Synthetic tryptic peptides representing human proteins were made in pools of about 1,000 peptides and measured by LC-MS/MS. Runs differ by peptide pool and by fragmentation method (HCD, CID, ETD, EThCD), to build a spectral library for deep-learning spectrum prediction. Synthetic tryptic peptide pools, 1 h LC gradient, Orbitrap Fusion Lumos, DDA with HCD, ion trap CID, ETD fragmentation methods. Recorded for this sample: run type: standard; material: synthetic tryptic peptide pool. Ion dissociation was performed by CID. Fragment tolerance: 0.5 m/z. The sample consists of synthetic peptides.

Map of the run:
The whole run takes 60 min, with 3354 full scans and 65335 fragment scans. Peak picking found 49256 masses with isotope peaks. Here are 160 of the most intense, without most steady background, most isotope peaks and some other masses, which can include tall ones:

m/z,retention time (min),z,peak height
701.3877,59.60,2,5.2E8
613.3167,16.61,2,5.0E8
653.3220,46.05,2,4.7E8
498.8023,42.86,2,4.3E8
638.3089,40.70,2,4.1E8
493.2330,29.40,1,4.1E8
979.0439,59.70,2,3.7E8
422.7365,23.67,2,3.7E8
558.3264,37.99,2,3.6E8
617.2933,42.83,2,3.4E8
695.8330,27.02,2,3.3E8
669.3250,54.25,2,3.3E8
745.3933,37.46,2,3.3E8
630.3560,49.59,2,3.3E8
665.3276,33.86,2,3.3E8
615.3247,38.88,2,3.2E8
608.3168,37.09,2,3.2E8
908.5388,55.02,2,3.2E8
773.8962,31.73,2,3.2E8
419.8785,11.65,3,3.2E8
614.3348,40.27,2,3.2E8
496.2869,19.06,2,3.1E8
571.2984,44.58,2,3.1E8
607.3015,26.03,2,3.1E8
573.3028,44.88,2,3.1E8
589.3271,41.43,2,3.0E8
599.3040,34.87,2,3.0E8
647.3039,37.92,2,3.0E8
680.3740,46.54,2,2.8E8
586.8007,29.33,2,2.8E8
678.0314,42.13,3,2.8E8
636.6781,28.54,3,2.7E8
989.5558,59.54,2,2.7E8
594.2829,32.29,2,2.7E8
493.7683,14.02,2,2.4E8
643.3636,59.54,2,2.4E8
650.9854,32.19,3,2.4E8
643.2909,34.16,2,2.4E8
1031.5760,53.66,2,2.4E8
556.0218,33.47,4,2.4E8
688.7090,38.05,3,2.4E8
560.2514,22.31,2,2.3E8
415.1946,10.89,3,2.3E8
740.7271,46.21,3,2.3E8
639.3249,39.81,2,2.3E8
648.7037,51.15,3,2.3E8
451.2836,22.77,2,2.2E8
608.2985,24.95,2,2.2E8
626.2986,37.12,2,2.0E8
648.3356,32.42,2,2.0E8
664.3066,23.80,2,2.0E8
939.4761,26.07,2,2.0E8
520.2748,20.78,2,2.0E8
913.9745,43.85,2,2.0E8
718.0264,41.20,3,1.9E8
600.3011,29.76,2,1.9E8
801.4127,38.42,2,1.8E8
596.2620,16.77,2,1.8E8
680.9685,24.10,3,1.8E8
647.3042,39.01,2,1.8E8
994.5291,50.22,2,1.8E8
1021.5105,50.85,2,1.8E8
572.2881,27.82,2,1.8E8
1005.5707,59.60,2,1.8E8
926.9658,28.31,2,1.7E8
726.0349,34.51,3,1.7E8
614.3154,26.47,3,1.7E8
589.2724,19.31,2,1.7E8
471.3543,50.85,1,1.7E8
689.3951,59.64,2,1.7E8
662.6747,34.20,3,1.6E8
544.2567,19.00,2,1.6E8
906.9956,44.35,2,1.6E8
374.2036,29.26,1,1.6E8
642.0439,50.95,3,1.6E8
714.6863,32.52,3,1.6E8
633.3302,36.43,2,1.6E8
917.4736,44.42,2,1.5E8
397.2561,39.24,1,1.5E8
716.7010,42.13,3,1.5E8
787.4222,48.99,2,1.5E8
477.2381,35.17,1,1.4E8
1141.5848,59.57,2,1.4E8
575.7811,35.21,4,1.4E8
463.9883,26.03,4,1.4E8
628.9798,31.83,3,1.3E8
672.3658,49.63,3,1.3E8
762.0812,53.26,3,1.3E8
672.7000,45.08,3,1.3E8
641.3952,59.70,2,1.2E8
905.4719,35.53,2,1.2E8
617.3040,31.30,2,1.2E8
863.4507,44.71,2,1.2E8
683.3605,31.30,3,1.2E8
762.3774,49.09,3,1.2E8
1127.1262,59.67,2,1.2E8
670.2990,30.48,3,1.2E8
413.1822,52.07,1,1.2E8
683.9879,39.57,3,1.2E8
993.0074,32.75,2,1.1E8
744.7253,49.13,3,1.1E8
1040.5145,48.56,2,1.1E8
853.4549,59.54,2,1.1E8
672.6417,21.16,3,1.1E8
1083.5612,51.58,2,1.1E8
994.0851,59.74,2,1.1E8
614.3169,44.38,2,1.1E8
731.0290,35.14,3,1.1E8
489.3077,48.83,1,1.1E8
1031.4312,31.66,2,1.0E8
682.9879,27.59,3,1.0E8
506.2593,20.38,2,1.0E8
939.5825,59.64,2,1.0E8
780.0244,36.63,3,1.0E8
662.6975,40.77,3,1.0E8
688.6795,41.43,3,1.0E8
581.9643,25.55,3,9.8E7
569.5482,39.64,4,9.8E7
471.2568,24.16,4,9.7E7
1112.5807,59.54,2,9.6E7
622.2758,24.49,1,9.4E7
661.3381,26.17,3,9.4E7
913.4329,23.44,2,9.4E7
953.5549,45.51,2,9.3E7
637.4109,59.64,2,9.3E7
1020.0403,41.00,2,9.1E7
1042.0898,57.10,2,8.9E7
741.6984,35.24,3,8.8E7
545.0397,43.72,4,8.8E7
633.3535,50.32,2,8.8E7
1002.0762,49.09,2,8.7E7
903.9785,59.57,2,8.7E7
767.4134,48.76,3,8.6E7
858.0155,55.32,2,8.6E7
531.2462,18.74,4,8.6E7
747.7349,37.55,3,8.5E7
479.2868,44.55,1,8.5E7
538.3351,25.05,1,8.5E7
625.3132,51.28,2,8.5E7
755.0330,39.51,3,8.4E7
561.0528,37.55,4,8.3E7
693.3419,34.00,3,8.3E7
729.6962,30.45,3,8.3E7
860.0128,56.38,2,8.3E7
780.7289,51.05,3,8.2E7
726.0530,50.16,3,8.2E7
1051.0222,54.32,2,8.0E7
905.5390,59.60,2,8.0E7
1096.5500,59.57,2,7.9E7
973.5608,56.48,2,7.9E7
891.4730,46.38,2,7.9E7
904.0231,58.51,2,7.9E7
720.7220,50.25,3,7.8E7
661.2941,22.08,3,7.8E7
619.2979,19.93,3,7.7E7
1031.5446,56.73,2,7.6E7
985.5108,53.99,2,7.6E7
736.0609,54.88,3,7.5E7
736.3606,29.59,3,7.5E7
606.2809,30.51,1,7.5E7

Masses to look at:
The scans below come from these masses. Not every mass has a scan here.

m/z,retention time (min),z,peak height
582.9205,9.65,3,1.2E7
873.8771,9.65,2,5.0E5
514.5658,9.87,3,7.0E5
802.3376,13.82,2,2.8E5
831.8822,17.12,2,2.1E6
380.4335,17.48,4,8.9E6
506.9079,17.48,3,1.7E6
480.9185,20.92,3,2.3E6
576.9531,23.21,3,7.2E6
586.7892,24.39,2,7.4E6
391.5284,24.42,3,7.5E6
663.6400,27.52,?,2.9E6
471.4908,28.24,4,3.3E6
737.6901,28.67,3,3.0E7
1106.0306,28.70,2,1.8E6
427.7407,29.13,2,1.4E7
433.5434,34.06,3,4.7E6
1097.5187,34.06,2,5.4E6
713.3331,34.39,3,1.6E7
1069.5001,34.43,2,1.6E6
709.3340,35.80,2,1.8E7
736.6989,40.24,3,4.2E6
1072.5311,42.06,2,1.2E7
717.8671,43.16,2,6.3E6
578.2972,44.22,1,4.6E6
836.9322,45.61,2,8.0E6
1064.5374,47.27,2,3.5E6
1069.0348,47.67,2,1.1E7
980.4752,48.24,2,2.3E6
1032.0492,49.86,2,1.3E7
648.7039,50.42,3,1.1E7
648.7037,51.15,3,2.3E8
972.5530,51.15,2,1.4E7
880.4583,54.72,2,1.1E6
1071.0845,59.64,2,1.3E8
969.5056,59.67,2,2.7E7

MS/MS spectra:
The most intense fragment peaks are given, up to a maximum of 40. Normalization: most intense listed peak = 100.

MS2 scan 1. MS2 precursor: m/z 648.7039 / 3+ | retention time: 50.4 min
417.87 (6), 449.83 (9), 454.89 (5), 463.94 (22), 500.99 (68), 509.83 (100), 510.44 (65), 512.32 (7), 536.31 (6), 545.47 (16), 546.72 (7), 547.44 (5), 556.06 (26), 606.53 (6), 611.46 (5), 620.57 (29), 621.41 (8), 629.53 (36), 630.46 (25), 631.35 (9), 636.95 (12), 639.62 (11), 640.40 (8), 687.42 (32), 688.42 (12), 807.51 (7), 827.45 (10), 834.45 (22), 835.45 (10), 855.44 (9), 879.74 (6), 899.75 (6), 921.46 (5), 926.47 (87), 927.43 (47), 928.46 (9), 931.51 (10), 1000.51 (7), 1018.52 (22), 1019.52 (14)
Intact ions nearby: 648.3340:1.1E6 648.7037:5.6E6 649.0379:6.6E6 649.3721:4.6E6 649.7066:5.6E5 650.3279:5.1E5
Ion assignments: 417.87 (y8^2), 454.89 (b9-H2O^2), 463.94 (b9^2), 509.83 (y10^2), 512.32 (b10^2), 536.31 (y11-H2O^2), 545.47 (y11^2), 556.06 (b11^2), 620.57 (b12-H2O^2), 629.53 (b12^2), 687.42 (y7), 688.42 (y7+i), 807.51 (b16^2), 827.45 (a8), 834.45 (y8), 835.45 (y8+i), 855.44 (b8), 879.74 (y17^2), 899.75 (b18^2), 921.46 (y9), 926.47 (b9), 927.43 (b9+i), 1000.51 (y10-H2O), 1018.52 (y10), 1019.52 (y10+i)
Rank 1: VSFAHLSLAPSFGSLVALK 0.99

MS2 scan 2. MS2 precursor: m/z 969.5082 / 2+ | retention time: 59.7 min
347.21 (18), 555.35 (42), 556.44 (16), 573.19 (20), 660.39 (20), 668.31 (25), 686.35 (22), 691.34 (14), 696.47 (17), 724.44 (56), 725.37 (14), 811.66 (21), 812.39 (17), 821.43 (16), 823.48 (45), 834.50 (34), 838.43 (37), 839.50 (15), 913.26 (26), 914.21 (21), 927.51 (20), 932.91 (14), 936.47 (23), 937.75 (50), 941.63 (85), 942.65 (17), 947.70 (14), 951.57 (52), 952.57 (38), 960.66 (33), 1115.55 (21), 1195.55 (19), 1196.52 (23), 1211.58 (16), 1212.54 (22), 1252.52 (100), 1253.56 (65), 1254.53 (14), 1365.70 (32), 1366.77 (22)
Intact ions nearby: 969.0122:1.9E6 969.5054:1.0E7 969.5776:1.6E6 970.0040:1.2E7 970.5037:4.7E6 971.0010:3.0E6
Ion assignments: 347.21 (y3), 573.19 (b5), 660.39 (y6), 668.31 (b6-H2O), 686.35 (b6), 812.39 (y14^2), 823.48 (y7), 936.47 (y8), 960.66 (precursor-H2O^2), 1115.55 (b10), 1195.55 (y10), 1252.52 (y11), 1253.56 (y11+i), 1365.70 (y12), 1366.77 (y12+i)
Rank 1: SDIWALGC(+57.02)VLYELASLK 0.99

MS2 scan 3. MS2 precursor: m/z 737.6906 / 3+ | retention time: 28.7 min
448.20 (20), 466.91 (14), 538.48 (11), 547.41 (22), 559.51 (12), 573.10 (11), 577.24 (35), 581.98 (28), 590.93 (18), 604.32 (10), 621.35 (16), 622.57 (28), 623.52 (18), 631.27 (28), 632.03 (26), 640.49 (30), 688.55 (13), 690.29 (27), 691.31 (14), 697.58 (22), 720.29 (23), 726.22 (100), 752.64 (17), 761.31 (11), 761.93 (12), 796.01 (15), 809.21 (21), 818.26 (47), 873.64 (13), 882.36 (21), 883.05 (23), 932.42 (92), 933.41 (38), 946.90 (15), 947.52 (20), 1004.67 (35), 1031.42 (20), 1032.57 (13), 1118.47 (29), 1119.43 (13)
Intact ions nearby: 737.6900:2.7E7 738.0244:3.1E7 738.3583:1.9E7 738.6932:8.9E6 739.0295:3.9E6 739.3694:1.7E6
Ion assignments: 448.20 (y4), 466.91 (y8^2), 547.41 (b9^2), 577.24 (y5), 581.98 (b10-H2O^2), 590.93 (b10^2), 604.32 (b5-NH3), 621.35 (b5), 631.27 (b11-H2O^2), 640.49 (b11^2), 688.55 (y12^2 or b12-H2O^2), 690.29 (y6), 697.58 (b12^2), 761.31 (b13^2), 796.01 (y14^2), 818.26 (y7), 882.36 (b15^2), 932.42 (y8), 933.41 (y8+i), 946.90 (b16^2), 1004.67 (b17^2), 1031.42 (y9), 1032.57 (y9+i), 1118.47 (y10), 1119.43 (y10+i)
Rank 1: QHELLSQEQSVNQLEEDGK 0.99

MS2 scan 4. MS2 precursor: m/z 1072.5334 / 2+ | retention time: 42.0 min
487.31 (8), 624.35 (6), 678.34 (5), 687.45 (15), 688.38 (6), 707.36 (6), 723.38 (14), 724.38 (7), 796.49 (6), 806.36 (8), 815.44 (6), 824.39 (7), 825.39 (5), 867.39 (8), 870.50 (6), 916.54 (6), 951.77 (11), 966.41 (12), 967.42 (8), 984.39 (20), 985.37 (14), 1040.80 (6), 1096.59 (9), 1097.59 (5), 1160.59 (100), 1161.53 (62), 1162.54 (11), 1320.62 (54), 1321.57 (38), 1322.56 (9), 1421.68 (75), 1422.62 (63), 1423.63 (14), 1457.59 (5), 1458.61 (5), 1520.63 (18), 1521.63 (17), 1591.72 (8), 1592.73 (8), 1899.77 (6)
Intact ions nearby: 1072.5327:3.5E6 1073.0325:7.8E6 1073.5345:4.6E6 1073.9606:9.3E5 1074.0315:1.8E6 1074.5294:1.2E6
Ion assignments: 487.31 (y4), 624.35 (b5), 687.45 (y6), 688.38 (y6+i), 723.38 (b6), 724.38 (b6+i), 806.36 (b7-H2O), 815.44 (y7), 824.39 (b7), 825.39 (b7+i), 916.54 (y8), 951.77 (y16^2), 966.41 (b8-H2O), 984.39 (b8), 985.37 (b8+i), 1160.59 (y10), 1161.53 (y10+i), 1320.62 (y11), 1321.57 (y11+i), 1421.68 (y12), 1422.62 (y12+i), 1457.59 (b12), 1458.61 (b12+i), 1520.63 (y13), 1521.63 (y13+i), 1591.72 (y14), 1592.73 (y14+i)
Rank 1: LEYFAVTC(+57.02)PM(+15.99)TQSLQIAR 0.99

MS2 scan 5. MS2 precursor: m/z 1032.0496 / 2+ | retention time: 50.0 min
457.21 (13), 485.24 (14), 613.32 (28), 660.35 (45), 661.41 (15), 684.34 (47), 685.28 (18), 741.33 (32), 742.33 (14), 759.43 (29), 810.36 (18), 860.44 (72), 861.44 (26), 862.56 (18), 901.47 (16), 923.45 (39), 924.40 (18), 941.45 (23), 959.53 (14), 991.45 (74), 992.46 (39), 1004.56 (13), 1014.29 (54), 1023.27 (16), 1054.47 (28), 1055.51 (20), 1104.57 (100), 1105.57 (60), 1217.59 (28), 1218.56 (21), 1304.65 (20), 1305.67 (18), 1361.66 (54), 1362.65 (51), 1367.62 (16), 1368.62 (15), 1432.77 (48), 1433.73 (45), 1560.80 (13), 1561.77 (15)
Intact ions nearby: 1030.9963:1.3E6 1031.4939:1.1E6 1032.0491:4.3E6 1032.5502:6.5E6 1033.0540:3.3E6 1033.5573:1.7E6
Ion assignments: 485.24 (b4-H2O), 613.32 (b5-H2O), 660.35 (y6), 661.41 (y6+i), 684.34 (b6-H2O), 741.33 (b7-H2O), 759.43 (y7 or b7), 860.44 (y8), 861.44 (y8+i), 941.45 (b9-H2O), 959.53 (b9), 991.45 (y9), 992.46 (y9+i), 1023.27 (precursor-H2O^2), 1054.47 (b10-H2O), 1104.57 (y10), 1105.57 (y10+i), 1217.59 (y11), 1218.56 (y11+i), 1304.65 (y12 or b12), 1361.66 (y13), 1362.65 (y13+i), 1432.77 (y14), 1433.73 (y14+i), 1560.80 (y15), 1561.77 (y15+i)
Rank 1: EPLYQAGSILMTVNTLQGK 0.99

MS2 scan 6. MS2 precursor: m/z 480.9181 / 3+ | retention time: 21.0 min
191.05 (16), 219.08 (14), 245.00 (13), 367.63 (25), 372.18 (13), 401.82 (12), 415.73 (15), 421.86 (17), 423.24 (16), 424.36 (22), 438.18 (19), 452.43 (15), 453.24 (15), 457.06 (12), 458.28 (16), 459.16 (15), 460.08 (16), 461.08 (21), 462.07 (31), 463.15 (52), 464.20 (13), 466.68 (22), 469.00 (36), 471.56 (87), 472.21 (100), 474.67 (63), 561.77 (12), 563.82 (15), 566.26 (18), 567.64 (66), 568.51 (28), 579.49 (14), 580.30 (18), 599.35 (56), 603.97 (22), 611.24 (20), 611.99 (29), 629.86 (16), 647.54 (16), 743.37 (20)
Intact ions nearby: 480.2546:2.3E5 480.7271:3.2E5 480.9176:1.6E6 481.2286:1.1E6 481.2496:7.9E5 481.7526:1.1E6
Ion assignments: 372.18 (b3), 421.86 (y7^2), 438.18 (y4), 566.26 (y5), 599.35 (b5 or b10^2), 603.97 (y10^2), 647.54 (y11^2)
Rank 1: FSHNLYLQGHPK 0.99

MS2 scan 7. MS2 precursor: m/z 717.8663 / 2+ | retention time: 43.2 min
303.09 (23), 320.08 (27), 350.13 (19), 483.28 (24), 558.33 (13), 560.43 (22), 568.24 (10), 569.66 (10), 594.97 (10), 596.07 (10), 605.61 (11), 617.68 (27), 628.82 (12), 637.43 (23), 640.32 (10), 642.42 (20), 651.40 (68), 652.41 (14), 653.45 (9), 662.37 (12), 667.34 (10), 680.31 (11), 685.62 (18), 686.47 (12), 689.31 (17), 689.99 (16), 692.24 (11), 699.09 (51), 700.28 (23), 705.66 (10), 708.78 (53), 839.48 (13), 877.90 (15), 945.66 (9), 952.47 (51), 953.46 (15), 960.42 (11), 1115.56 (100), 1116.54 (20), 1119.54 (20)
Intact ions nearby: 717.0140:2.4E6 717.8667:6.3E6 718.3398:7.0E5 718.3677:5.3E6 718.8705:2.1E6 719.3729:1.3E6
Ion assignments: 303.09 (y2-NH3), 320.08 (y2), 483.28 (y3), 558.33 (b10^2), 560.43 (y9^2), 617.68 (y10^2), 640.32 (b6), 651.40 (b11^2), 667.34 (y5), 708.78 (precursor-H2O^2), 839.48 (b8), 952.47 (b9), 953.46 (b9+i), 1115.56 (b10), 1116.54 (b10+i), 1119.54 (y9)
Rank 1: SLDPVQKALYWD 0.99

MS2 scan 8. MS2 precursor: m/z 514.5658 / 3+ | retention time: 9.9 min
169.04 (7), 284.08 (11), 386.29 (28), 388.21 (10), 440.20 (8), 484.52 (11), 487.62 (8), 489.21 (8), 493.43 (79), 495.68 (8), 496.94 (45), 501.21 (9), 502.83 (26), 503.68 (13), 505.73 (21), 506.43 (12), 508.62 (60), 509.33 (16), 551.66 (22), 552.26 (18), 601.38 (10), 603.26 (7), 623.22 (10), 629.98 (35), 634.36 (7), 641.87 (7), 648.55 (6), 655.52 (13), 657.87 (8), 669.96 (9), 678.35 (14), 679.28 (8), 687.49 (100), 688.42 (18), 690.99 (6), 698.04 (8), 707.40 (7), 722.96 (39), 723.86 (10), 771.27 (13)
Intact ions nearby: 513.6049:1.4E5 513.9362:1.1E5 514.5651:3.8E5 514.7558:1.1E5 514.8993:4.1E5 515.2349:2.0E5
Ion assignments: 169.04 (b2), 284.08 (b3), 440.20 (b5), 501.21 (b10^2), 508.62 (precursor-H2O^3), 551.66 (y9^2), 601.38 (y10^2), 629.98 (y11^2), 678.35 (y5), 679.28 (y5+i), 687.49 (y12^2), 722.96 (y13^2)
Rank 1: PADGVAPQQHSC(+57.02)M(+15.99)K 0.99

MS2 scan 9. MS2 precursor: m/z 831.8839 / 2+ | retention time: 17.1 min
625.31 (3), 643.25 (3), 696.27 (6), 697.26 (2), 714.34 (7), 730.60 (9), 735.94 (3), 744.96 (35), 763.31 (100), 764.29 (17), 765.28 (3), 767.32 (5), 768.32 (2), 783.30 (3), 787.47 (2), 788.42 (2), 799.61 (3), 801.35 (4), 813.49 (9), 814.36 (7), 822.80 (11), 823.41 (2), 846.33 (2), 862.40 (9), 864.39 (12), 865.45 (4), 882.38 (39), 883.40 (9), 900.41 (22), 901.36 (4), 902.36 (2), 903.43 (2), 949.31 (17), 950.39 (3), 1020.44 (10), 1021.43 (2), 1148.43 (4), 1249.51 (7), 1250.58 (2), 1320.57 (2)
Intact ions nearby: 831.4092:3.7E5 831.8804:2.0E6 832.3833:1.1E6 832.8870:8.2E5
Ion assignments: 643.25 (b7), 714.34 (b8), 744.96 (y15^2), 763.31 (y7), 764.29 (y7+i), 783.30 (b9-H2O), 801.35 (b9), 822.80 (precursor-H2O^2), 862.40 (y8), 882.38 (b10-H2O), 900.41 (b10), 901.36 (b10+i), 949.31 (y9), 950.39 (y9+i), 1020.44 (y10), 1021.43 (y10+i), 1148.43 (y11), 1249.51 (y12), 1250.58 (y12+i), 1320.57 (y13)
Rank 1: SSPAATQASVPDDSSSR 0.99

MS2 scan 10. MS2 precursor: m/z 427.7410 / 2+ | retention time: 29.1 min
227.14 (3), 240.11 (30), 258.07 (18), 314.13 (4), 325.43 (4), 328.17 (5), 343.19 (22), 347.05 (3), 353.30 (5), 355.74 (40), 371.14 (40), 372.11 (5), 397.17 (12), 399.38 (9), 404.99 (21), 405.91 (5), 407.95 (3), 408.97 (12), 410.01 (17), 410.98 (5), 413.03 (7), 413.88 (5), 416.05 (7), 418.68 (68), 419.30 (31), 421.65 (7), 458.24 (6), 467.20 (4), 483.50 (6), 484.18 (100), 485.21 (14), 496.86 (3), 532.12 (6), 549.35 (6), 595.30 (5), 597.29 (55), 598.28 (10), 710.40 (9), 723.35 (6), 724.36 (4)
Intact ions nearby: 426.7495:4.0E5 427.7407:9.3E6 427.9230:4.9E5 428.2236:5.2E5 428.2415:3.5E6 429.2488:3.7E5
Ion assignments: 240.11 (b3-H2O), 258.07 (b3), 343.19 (a4), 355.74 (y6^2), 371.14 (b4), 372.11 (b4+i), 397.17 (y3), 399.38 (y7^2), 418.68 (precursor-H2O^2), 458.24 (b5), 467.20 (y4-NH3), 484.18 (y4), 485.21 (y4+i), 595.30 (b6), 597.29 (y5), 598.28 (y5+i), 710.40 (y6), 723.35 (b7)
Rank 1: GSLISHQL 0.99

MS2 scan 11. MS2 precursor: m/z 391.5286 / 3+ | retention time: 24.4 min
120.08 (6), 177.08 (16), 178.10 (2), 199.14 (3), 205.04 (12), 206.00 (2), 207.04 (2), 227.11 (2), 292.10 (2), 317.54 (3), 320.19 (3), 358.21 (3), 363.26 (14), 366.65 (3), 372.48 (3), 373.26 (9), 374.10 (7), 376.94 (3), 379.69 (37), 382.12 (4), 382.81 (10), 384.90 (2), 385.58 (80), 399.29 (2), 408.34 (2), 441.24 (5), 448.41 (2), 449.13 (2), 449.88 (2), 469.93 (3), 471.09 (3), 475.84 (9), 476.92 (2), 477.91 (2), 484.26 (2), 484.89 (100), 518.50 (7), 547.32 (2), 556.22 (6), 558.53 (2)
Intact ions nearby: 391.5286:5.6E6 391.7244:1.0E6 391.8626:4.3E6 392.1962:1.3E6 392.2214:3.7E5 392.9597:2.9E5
Ion assignments: 120.08 (Imm-F), 177.08 (a2), 205.04 (b2), 292.10 (b3), 358.21 (y3), 363.26 (a4), 373.26 (b4-H2O), 382.81 (y7-H2O^2), 385.58 (precursor-H2O^3), 441.24 (y8^2), 475.84 (y9-H2O^2), 484.89 (y9^2)
Rank 1: GFSVHSSLTTH 0.99

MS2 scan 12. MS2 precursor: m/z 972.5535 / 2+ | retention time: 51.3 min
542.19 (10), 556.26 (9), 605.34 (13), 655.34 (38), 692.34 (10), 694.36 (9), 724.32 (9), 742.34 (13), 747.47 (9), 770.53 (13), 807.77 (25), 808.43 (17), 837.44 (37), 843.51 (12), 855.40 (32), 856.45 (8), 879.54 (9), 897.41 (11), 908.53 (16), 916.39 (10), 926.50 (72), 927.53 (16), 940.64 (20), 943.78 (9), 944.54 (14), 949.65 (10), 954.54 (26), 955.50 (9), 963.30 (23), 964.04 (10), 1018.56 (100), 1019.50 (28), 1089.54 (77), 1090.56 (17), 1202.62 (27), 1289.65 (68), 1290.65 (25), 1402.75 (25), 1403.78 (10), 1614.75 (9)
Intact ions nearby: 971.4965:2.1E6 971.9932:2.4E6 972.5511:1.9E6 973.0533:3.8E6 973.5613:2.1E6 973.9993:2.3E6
The same neutral mass as scan 1, at another charge. Recurring here: that scan's b8, b9, y10 and y17^2.
Ion assignments: 542.19 (b5), 655.34 (b6), 724.32 (b7-H2O), 742.34 (b7), 770.53 (y15^2), 837.44 (b8-H2O), 855.40 (b8), 856.45 (b8+i), 879.54 (y17^2), 908.53 (b9-H2O), 926.50 (b9), 927.53 (b9+i), 963.30 (precursor-H2O^2), 1018.56 (y10), 1019.50 (y10+i), 1089.54 (y11), 1090.56 (y11+i), 1202.62 (y12), 1289.65 (y13), 1290.65 (y13+i), 1402.75 (y14), 1403.78 (y14+i)
Rank 1: VSFAHLSLAPSFGSLVALK 0.99

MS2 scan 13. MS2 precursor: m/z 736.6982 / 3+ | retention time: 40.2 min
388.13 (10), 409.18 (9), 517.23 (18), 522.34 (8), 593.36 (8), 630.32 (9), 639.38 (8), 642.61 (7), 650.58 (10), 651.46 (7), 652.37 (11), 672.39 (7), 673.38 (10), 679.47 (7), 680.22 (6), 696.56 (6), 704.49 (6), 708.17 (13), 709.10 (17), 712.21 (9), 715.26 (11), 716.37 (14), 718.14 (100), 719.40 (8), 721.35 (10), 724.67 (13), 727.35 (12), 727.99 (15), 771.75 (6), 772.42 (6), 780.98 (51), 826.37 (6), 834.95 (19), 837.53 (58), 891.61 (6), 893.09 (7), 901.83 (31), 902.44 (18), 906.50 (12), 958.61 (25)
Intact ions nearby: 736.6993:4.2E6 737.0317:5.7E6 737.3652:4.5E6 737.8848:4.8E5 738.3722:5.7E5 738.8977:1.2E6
Ion assignments: 388.13 (b3-H2O), 409.18 (y3), 517.23 (b4-H2O), 522.34 (y4), 593.36 (y5), 630.32 (b5-H2O), 680.22 (b11^2), 704.49 (y6-NH3), 716.37 (y12^2), 721.35 (y6), 780.98 (y13^2), 834.95 (b14-H2O^2), 837.53 (y14^2), 891.61 (b15-H2O^2), 893.09 (y15-H2O^2), 901.83 (y15^2), 906.50 (y8)
Rank 1: YLEEIEQHLM(+15.99)GQQALFSR 0.99

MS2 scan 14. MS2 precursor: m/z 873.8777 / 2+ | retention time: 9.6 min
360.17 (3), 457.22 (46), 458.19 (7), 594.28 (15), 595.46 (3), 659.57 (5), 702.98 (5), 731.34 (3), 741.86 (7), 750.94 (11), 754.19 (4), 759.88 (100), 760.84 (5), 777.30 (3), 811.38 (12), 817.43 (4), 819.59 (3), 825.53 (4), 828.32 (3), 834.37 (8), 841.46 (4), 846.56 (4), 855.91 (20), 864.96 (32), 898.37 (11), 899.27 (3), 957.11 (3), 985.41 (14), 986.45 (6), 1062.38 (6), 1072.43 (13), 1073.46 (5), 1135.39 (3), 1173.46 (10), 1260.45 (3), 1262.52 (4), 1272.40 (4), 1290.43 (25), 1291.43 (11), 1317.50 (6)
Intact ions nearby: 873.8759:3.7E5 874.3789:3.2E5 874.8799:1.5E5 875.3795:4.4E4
Ion assignments: 360.17 (y4), 457.22 (y5), 458.19 (y5+i), 594.28 (y6), 595.46 (y6+i), 702.98 (y15^2), 731.34 (y16^2), 750.94 (y17-H2O^2), 754.19 (y7), 759.88 (y17^2), 811.38 (y8), 817.43 (y18^2), 864.96 (precursor-H2O^2), 898.37 (y9), 899.27 (y9+i), 985.41 (y10), 986.45 (y10+i), 1072.43 (y11), 1073.46 (y11+i), 1135.39 (b13-H2O), 1173.46 (y12), 1260.45 (y13), 1262.52 (a14), 1272.40 (b14-H2O), 1290.43 (b14), 1291.43 (b14+i), 1317.50 (y14)
Rank 1: LDGGSGSTSSSGC(+57.02)HPGGAR 0.99

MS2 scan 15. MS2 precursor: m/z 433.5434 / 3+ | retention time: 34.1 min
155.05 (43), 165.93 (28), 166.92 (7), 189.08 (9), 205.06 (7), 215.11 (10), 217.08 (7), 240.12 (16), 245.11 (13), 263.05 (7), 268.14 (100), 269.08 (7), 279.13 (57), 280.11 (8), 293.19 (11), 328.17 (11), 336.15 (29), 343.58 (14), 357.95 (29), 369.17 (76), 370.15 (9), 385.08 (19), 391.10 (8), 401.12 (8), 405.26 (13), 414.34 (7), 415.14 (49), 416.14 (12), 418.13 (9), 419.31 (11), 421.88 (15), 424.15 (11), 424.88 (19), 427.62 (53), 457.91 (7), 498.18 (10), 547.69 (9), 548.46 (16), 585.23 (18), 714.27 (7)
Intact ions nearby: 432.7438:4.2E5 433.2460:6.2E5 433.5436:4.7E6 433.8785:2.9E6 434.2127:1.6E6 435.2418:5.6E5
Ion assignments: 205.06 (b2), 293.19 (y5^2), 357.95 (b6^2), 385.08 (y3), 401.12 (b7^2), 427.62 (precursor-H2O^3), 457.91 (b8^2), 498.18 (y4), 547.69 (y9^2), 585.23 (y5), 714.27 (b6)
Rank 1: GFKYFASLDNH 0.99

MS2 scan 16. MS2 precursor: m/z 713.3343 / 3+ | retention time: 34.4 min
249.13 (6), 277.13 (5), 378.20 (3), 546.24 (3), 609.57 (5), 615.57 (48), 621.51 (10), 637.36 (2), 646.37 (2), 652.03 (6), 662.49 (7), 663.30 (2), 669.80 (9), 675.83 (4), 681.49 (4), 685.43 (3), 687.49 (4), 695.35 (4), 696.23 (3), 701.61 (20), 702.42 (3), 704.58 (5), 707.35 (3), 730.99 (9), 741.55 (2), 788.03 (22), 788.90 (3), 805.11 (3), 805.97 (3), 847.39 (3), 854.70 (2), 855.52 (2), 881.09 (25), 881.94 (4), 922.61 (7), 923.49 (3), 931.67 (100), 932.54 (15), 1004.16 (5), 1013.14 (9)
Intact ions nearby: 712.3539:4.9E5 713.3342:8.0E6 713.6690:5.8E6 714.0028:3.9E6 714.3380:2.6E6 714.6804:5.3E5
Ion assignments: 249.13 (a2), 277.13 (b2), 378.20 (b3), 615.57 (y16-H2O^3), 621.51 (y16^3), 646.37 (b11^2), 652.03 (y11^2), 669.80 (y17-H2O^3), 687.49 (y12^2), 730.99 (y13^2), 788.03 (y14^2), 847.39 (y7), 881.09 (y15^2), 931.67 (y16^2), 1013.14 (y17^2)
Rank 1: IYTWNSAGHTC(+57.02)SSWNVVR 0.99

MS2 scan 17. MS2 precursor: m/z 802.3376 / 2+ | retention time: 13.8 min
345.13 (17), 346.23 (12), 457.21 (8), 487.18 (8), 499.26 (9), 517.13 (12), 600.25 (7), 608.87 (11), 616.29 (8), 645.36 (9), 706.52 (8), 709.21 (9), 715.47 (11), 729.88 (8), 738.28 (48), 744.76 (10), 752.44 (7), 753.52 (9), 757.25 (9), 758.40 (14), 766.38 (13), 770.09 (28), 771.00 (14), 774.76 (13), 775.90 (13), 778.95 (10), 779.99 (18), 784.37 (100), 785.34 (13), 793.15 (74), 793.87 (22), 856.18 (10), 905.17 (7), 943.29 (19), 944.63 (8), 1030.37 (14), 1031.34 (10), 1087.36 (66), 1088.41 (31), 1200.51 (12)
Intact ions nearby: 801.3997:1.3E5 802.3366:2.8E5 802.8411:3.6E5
Ion assignments: 499.26 (b5-H2O), 517.13 (b5), 709.21 (y6), 715.47 (y13^2), 793.15 (precursor-H2O^2), 856.18 (y7), 943.29 (y8), 1030.37 (y9), 1031.34 (y9+i), 1087.36 (y10), 1088.41 (y10+i), 1200.51 (y11)
Rank 1: SSQTLGSSM(+15.99)DC(+57.02)STAR 0.99

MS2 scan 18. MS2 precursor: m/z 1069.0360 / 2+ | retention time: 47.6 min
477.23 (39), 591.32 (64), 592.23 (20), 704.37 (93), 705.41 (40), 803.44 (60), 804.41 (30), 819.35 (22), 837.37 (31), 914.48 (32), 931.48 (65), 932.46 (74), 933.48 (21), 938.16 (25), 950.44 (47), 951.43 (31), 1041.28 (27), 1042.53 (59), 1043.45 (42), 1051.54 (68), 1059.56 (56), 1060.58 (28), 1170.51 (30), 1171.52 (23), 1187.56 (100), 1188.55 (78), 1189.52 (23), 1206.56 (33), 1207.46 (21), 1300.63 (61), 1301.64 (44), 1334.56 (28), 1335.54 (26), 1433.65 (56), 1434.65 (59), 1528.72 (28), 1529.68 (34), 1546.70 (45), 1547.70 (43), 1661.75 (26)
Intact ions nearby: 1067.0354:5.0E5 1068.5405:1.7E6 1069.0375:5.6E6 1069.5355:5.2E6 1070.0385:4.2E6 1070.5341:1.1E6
Ion assignments: 477.23 (y4), 591.32 (y5), 592.23 (y5+i), 704.37 (y6), 705.41 (y6+i), 803.44 (y7), 804.41 (y7+i), 819.35 (b8-H2O), 837.37 (b8), 914.48 (y8-NH3), 931.48 (y8), 932.46 (b9-H2O), 933.48 (b9-H2O+i), 938.16 (y17^2), 950.44 (b9), 951.43 (b9+i), 1059.56 (y9), 1060.58 (y9+i), 1170.51 (y10-NH3), 1171.52 (y10-NH3+i), 1187.56 (y10), 1188.55 (y10+i), 1206.56 (b11), 1207.46 (b11+i), 1300.63 (y11), 1301.64 (y11+i), 1334.56 (b12), 1335.54 (b12+i), 1433.65 (b13), 1434.65 (b13+i), 1528.72 (y13 or b14-H2O), 1546.70 (b14), 1547.70 (b14+i)
Rank 1: DFTASSDLLQQQVLNSGWK 0.99

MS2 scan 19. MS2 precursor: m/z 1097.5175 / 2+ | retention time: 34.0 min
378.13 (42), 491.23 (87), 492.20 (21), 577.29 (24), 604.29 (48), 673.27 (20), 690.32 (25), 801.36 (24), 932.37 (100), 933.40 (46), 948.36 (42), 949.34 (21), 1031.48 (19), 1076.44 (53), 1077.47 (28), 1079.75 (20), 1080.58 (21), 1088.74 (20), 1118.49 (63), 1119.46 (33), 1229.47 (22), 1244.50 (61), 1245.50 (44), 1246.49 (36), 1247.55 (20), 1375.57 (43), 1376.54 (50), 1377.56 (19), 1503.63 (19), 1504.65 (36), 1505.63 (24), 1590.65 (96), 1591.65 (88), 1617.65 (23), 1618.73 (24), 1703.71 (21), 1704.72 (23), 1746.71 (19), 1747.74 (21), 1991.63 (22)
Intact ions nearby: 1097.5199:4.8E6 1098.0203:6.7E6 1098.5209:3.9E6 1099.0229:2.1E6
Against scan 3, this peptide measures about 17.03 Da lighter. Shared peaks include scan 3's y5, y6, y8, y9 and y10. Shifted by that mass: scan 3's b5 to 604.29.
Ion assignments: 378.13 (b3), 491.23 (b4), 492.20 (b4+i), 577.29 (y5), 604.29 (b5), 673.27 (b6-H2O or y6-NH3), 690.32 (y6), 801.36 (b7-H2O), 932.37 (y8), 933.40 (y8+i), 948.36 (b8), 949.34 (b8+i), 1031.48 (y9), 1076.44 (b9), 1077.47 (b9+i), 1088.74 (precursor-H2O^2), 1118.49 (y10), 1119.46 (y10+i), 1229.47 (y11-NH3), 1244.50 (b11-H2O), 1245.50 (b11-H2O+i), 1246.49 (y11), 1247.55 (y11+i), 1375.57 (y12), 1376.54 (b12), 1377.56 (b12+i), 1503.63 (y13), 1504.65 (b13), 1505.63 (b13+i), 1590.65 (y14), 1591.65 (y14+i), 1617.65 (b14), 1618.73 (b14+i), 1703.71 (y15), 1704.72 (y15+i), 1746.71 (b15), 1747.74 (b15+i)
Rank 1: (-17.03)-QHELLSQEQSVNQLEEDGK 0.99

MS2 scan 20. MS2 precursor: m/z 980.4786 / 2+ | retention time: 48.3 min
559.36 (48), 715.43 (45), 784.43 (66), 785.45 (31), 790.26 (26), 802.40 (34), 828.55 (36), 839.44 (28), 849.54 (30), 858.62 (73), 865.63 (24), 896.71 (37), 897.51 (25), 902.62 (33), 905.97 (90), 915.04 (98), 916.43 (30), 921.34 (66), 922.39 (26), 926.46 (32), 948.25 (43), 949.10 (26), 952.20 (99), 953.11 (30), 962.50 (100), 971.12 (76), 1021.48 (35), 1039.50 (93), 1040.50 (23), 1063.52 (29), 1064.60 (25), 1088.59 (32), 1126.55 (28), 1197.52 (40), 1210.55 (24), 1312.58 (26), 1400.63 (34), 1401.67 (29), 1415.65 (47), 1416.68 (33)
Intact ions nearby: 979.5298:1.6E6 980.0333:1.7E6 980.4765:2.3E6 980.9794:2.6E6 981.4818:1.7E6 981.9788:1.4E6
Ion assignments: 839.44 (b8), 902.62 (y16^2), 915.04 (b17^2), 921.34 (y8), 922.39 (y8+i), 926.46 (b9), 952.20 (y17^2), 971.12 (precursor-H2O^2), 1021.48 (b10-H2O), 1039.50 (b10), 1040.50 (b10+i), 1126.55 (b11), 1197.52 (b12), 1312.58 (b13)
Rank 1: GVSFPTHLSISADC(+57.02)QDLL 0.99

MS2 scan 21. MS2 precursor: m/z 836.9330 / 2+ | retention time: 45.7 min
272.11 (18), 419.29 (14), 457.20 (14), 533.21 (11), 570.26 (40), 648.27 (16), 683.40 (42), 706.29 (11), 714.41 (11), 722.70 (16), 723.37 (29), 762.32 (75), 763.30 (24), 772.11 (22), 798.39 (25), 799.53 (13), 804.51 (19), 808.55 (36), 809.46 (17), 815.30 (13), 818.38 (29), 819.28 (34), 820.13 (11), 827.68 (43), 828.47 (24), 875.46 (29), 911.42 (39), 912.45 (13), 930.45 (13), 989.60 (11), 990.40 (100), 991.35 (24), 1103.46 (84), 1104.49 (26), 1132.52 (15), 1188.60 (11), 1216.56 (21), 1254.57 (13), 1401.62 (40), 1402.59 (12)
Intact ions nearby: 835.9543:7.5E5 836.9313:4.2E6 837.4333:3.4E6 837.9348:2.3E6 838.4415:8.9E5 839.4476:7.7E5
Ion assignments: 272.11 (y2), 419.29 (y3), 457.20 (b4), 533.21 (y4), 570.26 (b5), 648.27 (y5), 683.40 (b6), 762.32 (y6), 763.30 (y6+i), 798.39 (b7), 799.53 (b7+i), 827.68 (precursor-H2O^2), 875.46 (y7), 911.42 (b8), 912.45 (b8+i), 990.40 (y8), 991.35 (y8+i), 1103.46 (y9), 1104.49 (y9+i), 1216.56 (y10), 1254.57 (b11), 1401.62 (b12), 1402.59 (b12+i)
Rank 1: VEVEIIDINDNFPR 0.99

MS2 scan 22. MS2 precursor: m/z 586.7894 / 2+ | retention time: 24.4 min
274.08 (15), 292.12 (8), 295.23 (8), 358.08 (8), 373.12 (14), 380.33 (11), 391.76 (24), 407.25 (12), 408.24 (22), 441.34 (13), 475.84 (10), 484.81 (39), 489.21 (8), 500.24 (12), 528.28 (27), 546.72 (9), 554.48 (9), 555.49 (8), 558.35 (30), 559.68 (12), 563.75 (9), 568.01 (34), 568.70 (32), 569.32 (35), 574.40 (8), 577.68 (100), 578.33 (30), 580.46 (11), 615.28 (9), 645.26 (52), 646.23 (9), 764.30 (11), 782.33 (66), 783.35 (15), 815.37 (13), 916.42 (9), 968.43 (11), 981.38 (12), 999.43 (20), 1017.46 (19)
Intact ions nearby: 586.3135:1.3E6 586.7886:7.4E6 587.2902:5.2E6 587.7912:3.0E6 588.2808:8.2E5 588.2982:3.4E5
Same neutral mass as scan 11, in a different charge state and at about the same time. Recurring here: scan 11's b3, y3, y8^2 and y9^2.
Ion assignments: 274.08 (b3-H2O), 292.12 (b3), 358.08 (y3), 373.12 (b4-H2O), 391.76 (y7^2), 408.24 (b8^2), 441.34 (y8^2), 484.81 (y9^2), 500.24 (a5 or b10-H2O^2), 528.28 (b5), 558.35 (y5 or y10^2), 577.68 (precursor-H2O^2), 615.28 (b6), 645.26 (y6), 646.23 (y6+i), 764.30 (y7-H2O), 782.33 (y7), 783.35 (y7+i), 815.37 (b8), 916.42 (b9), 968.43 (y9), 999.43 (b10-H2O), 1017.46 (b10)
Rank 1: GFSVHSSLTTH 0.99

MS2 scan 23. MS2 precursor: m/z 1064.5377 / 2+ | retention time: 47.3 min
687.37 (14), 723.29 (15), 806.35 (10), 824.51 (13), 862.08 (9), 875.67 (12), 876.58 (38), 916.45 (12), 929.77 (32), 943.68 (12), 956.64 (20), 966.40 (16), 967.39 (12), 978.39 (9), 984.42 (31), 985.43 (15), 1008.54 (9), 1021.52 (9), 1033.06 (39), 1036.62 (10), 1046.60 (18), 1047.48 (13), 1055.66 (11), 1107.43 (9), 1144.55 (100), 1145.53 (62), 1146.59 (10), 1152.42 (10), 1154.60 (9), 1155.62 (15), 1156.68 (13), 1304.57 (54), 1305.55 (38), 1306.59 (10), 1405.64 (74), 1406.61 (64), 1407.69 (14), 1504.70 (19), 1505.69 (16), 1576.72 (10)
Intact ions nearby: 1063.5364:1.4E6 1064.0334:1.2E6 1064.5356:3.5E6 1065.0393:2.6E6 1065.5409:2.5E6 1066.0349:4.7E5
Against scan 4, this peptide measures about 15.99 Da lighter. Shared peaks include that scan's b6, b7, b8, y6 and y8. Moved by the same mass, divided by the ion's charge: that scan's y10 to 1144.55, y11 to 1304.57, y12 to 1405.64, y13 to 1504.70, y16^2 to 943.68.
Ion assignments: 687.37 (y6), 723.29 (b6), 806.35 (b7-H2O), 824.51 (b7), 862.08 (y15^2), 916.45 (y8), 943.68 (y16^2), 966.40 (b8-H2O), 967.39 (b8-H2O+i), 984.42 (b8), 985.43 (b8+i), 1047.48 (y9), 1055.66 (precursor-H2O^2), 1144.55 (y10), 1145.53 (y10+i), 1304.57 (y11), 1305.55 (y11+i), 1405.64 (y12), 1406.61 (y12+i), 1504.70 (y13), 1505.69 (y13+i)
Rank 1: LEYFAVTC(+57.02)PMTQSLQIAR 0.99

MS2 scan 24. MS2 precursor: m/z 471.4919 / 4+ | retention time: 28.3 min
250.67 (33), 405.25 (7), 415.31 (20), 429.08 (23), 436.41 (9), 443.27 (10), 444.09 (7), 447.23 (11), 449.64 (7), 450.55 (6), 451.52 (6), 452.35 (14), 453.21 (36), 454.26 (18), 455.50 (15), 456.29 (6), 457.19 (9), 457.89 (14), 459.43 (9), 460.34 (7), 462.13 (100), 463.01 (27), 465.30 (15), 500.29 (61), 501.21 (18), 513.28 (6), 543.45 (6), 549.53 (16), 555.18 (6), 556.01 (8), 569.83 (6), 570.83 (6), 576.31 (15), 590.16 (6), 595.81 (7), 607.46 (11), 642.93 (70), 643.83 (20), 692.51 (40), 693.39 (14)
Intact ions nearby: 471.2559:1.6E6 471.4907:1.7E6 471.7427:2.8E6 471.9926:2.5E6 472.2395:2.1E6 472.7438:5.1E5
Ion assignments: 250.67 (b4^2 or y4^2), 429.08 (b3 or b11^3), 462.13 (y12^3 or b12^3), 500.29 (y4 or b4), 607.46 (b10^2), 642.93 (b11^2), 692.51 (y12^2 or b12^2)
Rank 1: NKWAHVM(+15.99)C(+57.02)AVAVPEVR 0.95

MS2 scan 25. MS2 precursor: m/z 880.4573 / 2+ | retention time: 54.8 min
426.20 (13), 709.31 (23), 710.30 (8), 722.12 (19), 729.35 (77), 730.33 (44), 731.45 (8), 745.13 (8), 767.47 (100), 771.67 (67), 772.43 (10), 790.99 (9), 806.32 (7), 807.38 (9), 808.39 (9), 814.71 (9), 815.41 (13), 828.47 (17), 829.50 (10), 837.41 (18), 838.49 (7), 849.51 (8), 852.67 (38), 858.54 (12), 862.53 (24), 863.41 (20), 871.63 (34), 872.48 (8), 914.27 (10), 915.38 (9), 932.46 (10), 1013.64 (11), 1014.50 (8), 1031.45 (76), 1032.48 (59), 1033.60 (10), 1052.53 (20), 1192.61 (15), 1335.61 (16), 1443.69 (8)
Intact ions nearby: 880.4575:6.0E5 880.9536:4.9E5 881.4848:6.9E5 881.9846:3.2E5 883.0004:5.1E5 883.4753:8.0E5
Ion assignments: 729.35 (y6), 730.33 (y6+i), 828.47 (y7), 829.50 (y7+i), 871.63 (precursor-H2O^2), 914.27 (b11-H2O), 932.46 (b11), 1013.64 (b12-H2O), 1031.45 (b12), 1032.48 (b12+i)
Rank 1: VVGGFGAASGEVPWQVSL 0.60

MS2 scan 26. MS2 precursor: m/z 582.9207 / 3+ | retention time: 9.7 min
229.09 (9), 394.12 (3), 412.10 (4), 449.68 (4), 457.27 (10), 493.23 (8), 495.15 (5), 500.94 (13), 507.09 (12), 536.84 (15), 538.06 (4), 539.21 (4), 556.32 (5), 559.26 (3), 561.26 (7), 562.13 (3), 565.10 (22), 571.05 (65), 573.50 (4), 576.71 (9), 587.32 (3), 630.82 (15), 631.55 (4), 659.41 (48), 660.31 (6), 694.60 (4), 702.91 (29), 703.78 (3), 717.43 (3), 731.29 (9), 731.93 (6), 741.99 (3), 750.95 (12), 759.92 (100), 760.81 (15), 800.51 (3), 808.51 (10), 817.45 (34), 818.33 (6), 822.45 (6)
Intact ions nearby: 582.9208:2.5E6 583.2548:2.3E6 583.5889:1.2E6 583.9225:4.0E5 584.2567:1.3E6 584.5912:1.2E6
Same neutral mass as scan 14, at another charge and at about the same time. The peaks in common include that scan's y5, y15^2, y16^2, y17^2 and y18^2.
Ion assignments: 412.10 (b5-H2O), 449.68 (y9^2), 457.27 (y5), 493.23 (y10^2), 507.09 (y17^3), 536.84 (y11^2), 556.32 (b7-H2O), 587.32 (y12^2), 630.82 (y13^2), 659.41 (y14^2), 702.91 (y15^2), 731.29 (y16^2), 759.92 (y17^2), 808.51 (y18-H2O^2), 817.45 (y18^2)
Rank 1: LDGGSGSTSSSGC(+57.02)HPGGAR 0.99

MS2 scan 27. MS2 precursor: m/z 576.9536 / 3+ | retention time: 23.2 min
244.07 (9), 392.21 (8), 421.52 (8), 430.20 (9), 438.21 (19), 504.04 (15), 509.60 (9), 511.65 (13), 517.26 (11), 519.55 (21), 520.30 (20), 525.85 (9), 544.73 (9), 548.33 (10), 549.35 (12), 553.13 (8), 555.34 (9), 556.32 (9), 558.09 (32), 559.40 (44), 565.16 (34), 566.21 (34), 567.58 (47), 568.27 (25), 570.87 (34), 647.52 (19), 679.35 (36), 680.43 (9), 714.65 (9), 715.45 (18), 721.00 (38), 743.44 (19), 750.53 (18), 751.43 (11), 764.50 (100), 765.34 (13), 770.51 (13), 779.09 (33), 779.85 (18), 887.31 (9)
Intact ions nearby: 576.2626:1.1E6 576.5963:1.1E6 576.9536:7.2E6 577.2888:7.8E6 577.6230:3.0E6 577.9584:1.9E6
Against scan 6, this peptide measures about 288.11 Da heavier. Shared peaks include that scan's y4, y5 and y11^2.
Ion assignments: 244.07 (y2), 438.21 (y4), 525.85 (b9^2), 548.33 (y5-H2O or y14^3), 549.35 (y5-NH3), 566.21 (y5), 570.87 (precursor-H2O^3), 647.52 (y11^2), 679.35 (y6), 680.43 (y6+i), 721.00 (y12^2), 743.44 (b13^2), 764.50 (y13^2), 887.31 (b8)
Rank 1: SNSFSHNLYLQGHPK 0.99

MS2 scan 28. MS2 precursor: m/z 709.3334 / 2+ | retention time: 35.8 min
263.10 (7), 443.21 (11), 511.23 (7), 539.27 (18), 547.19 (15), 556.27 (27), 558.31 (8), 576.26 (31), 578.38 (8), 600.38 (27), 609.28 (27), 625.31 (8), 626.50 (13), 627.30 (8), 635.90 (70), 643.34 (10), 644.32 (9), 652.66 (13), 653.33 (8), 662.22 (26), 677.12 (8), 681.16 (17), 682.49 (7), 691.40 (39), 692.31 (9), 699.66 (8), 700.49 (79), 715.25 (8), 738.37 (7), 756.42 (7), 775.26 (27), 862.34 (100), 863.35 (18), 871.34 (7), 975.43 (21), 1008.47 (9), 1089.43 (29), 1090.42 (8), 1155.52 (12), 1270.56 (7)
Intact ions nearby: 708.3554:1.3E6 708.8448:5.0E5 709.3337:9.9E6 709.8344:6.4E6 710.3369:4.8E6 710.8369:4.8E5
Ion assignments: 263.10 (y2), 443.21 (b4), 539.27 (b5-NH3), 547.19 (y4), 556.27 (b5), 578.38 (b10^2), 600.38 (y10-H2O^2), 609.28 (y10^2), 625.31 (b6-H2O), 635.90 (b11^2), 643.34 (b6), 652.66 (y11^2), 662.22 (y5), 700.49 (precursor-H2O^2), 738.37 (b7-H2O), 756.42 (b7), 775.26 (y6), 862.34 (y7), 863.35 (y7+i), 871.34 (b8), 975.43 (y8), 1008.47 (b9), 1089.43 (y9), 1090.42 (y9+i), 1155.52 (b10), 1270.56 (b11)
Rank 1: LSQNLSLDHFDE 0.99

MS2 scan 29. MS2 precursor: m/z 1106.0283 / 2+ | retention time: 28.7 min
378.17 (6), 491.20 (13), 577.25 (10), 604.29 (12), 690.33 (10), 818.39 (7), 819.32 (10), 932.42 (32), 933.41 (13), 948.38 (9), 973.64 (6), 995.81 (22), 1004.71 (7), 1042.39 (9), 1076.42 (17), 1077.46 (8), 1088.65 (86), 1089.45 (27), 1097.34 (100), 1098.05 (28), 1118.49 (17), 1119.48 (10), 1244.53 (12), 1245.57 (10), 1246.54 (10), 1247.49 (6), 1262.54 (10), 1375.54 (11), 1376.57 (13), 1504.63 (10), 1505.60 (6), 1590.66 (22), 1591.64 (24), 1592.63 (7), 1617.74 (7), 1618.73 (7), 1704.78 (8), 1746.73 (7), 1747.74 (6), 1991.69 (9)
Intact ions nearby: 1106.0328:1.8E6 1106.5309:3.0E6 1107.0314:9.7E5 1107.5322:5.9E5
Same neutral mass as scan 3, at another charge and at about the same time. The peaks in common include that scan's b17^2, y5, y8 and y10.
Ion assignments: 378.17 (b3-NH3), 491.20 (b4-NH3), 577.25 (y5), 604.29 (b5-NH3), 690.33 (y6 or b6-H2O), 819.32 (b7-NH3), 932.42 (y8), 933.41 (y8+i), 948.38 (b8-NH3), 973.64 (y17^2), 1004.71 (b17^2), 1042.39 (y18^2), 1076.42 (b9-NH3), 1077.46 (b9-NH3+i), 1097.34 (precursor-H2O^2), 1118.49 (y10), 1119.48 (y10+i), 1246.54 (y11), 1247.49 (y11+i), 1262.54 (b11-NH3), 1375.54 (y12), 1376.57 (b12-NH3), 1504.63 (b13-NH3), 1505.60 (b13-NH3+i), 1590.66 (y14), 1591.64 (y14+i), 1617.74 (b14-NH3), 1618.73 (b14-NH3+i), 1746.73 (b15-NH3), 1747.74 (b15-NH3+i)
Rank 1: QHELLSQEQSVNQLEEDGK 0.99

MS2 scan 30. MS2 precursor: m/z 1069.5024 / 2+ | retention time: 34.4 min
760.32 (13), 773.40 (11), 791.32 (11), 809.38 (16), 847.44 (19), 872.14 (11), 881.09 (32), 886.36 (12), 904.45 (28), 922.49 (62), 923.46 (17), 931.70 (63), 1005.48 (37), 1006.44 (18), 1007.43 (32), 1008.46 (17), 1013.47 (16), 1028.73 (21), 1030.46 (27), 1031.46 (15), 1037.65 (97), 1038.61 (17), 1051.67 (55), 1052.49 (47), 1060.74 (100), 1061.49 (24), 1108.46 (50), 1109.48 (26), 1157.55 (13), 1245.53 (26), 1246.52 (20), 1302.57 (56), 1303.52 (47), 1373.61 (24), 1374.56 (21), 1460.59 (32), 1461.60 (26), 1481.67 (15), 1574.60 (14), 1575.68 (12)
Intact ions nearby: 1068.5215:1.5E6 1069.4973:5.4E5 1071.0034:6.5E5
Same neutral mass as scan 16, at another charge and at about the same time. The peaks in common include scan 16's y7, y15^2 and y16^2.
Ion assignments: 760.32 (y6), 847.44 (y7), 881.09 (y15^2), 931.70 (y16^2), 1007.43 (y8), 1008.46 (y8+i), 1030.46 (b9), 1031.46 (b9+i), 1060.74 (precursor-H2O^2), 1108.46 (y9), 1109.48 (y9+i), 1245.53 (y10), 1246.52 (y10+i), 1302.57 (y11), 1303.52 (y11+i), 1373.61 (y12), 1374.56 (y12+i), 1460.59 (y13), 1461.60 (y13+i), 1574.60 (y14), 1575.68 (y14+i)
Rank 1: IYTWNSAGHTC(+57.02)SSWNVVR 0.99

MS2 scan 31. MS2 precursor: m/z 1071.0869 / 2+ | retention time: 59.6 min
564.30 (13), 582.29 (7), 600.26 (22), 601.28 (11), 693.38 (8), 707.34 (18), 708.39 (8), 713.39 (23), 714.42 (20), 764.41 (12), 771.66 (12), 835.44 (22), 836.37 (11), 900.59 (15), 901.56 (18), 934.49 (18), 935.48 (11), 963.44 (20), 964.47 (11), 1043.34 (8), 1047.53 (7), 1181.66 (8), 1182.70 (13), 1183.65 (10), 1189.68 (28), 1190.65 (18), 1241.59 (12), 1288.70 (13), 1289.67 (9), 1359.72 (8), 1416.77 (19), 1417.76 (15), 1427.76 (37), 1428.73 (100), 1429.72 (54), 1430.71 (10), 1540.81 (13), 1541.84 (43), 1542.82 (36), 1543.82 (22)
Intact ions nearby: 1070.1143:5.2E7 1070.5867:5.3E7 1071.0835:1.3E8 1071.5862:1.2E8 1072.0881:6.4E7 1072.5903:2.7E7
Ion assignments: 564.30 (y4), 693.38 (y5), 707.34 (b7-H2O), 764.41 (y6), 835.44 (y7 or b8-H2O), 901.56 (y16^2), 934.49 (b9-H2O), 963.44 (y8), 964.47 (y8+i), 1047.53 (b10-H2O), 1189.68 (y10), 1190.65 (y10+i), 1288.70 (y11), 1359.72 (b13-H2O), 1416.77 (y12), 1417.76 (y12+i)
Rank 1: EPLASNIQVLLQAAEFLER 0.99

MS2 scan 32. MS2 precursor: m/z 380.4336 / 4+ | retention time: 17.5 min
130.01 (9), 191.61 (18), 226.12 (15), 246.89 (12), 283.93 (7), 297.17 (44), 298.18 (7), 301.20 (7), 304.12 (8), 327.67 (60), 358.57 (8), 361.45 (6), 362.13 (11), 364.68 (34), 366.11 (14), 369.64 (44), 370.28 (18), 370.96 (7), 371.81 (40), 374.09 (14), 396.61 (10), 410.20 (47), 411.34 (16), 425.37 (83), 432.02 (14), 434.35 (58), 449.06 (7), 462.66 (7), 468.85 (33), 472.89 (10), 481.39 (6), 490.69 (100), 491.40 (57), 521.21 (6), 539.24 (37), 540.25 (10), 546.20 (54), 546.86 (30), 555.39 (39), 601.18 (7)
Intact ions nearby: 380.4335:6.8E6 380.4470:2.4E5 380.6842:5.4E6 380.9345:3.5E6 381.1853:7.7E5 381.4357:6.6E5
Ion assignments: 226.12 (b2), 297.17 (b3), 301.20 (y4^2), 304.12 (y2), 327.67 (y7^3), 369.64 (y5^2), 410.20 (b4), 411.34 (b4+i), 432.02 (y10^3), 434.35 (y6^2), 490.69 (y7^2), 521.21 (b5-H2O), 539.24 (b5), 540.25 (b5+i), 555.39 (y8^2), 601.18 (y4)
Rank 1: PQALELEHC(+57.02)HER 0.99

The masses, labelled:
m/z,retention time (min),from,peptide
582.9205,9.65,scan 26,LDGGSGSTSSSGC(+57.02)HPGGAR
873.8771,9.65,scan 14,LDGGSGSTSSSGC(+57.02)HPGGAR
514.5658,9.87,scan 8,PADGVAPQQHSC(+57.02)M(+15.99)K
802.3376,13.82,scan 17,SSQTLGSSM(+15.99)DC(+57.02)STAR
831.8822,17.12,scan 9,SSPAATQASVPDDSSSR
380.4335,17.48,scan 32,PQALELEHC(+57.02)HER
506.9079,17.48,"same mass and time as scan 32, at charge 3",PQALELEHC(+57.02)HER
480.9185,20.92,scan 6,FSHNLYLQGHPK
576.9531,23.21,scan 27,SNSFSHNLYLQGHPK
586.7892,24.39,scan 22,GFSVHSSLTTH
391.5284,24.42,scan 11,GFSVHSSLTTH
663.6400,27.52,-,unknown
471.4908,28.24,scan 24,NKWAHVM(+15.99)C(+57.02)AVAVPEVR
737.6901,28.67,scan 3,QHELLSQEQSVNQLEEDGK
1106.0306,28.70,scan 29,QHELLSQEQSVNQLEEDGK
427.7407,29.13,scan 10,GSLISHQL
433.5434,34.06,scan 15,GFKYFASLDNH
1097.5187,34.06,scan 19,(-17.03)-QHELLSQEQSVNQLEEDGK
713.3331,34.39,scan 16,IYTWNSAGHTC(+57.02)SSWNVVR
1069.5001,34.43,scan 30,IYTWNSAGHTC(+57.02)SSWNVVR
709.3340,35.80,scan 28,LSQNLSLDHFDE
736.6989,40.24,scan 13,YLEEIEQHLM(+15.99)GQQALFSR
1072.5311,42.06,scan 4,LEYFAVTC(+57.02)PM(+15.99)TQSLQIAR
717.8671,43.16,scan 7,SLDPVQKALYWD
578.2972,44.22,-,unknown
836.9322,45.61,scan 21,VEVEIIDINDNFPR
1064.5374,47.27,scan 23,LEYFAVTC(+57.02)PMTQSLQIAR
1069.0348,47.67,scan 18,DFTASSDLLQQQVLNSGWK
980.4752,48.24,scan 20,GVSFPTHLSISADC(+57.02)QDLL
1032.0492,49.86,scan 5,EPLYQAGSILMTVNTLQGK
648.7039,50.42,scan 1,VSFAHLSLAPSFGSLVALK
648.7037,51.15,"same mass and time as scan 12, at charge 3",VSFAHLSLAPSFGSLVALK
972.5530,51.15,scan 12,VSFAHLSLAPSFGSLVALK
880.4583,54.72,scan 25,VVGGFGAASGEVPWQVSL (uncertain)
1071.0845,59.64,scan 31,EPLASNIQVLLQAAEFLER
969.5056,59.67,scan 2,SDIWALGC(+57.02)VLYELASLK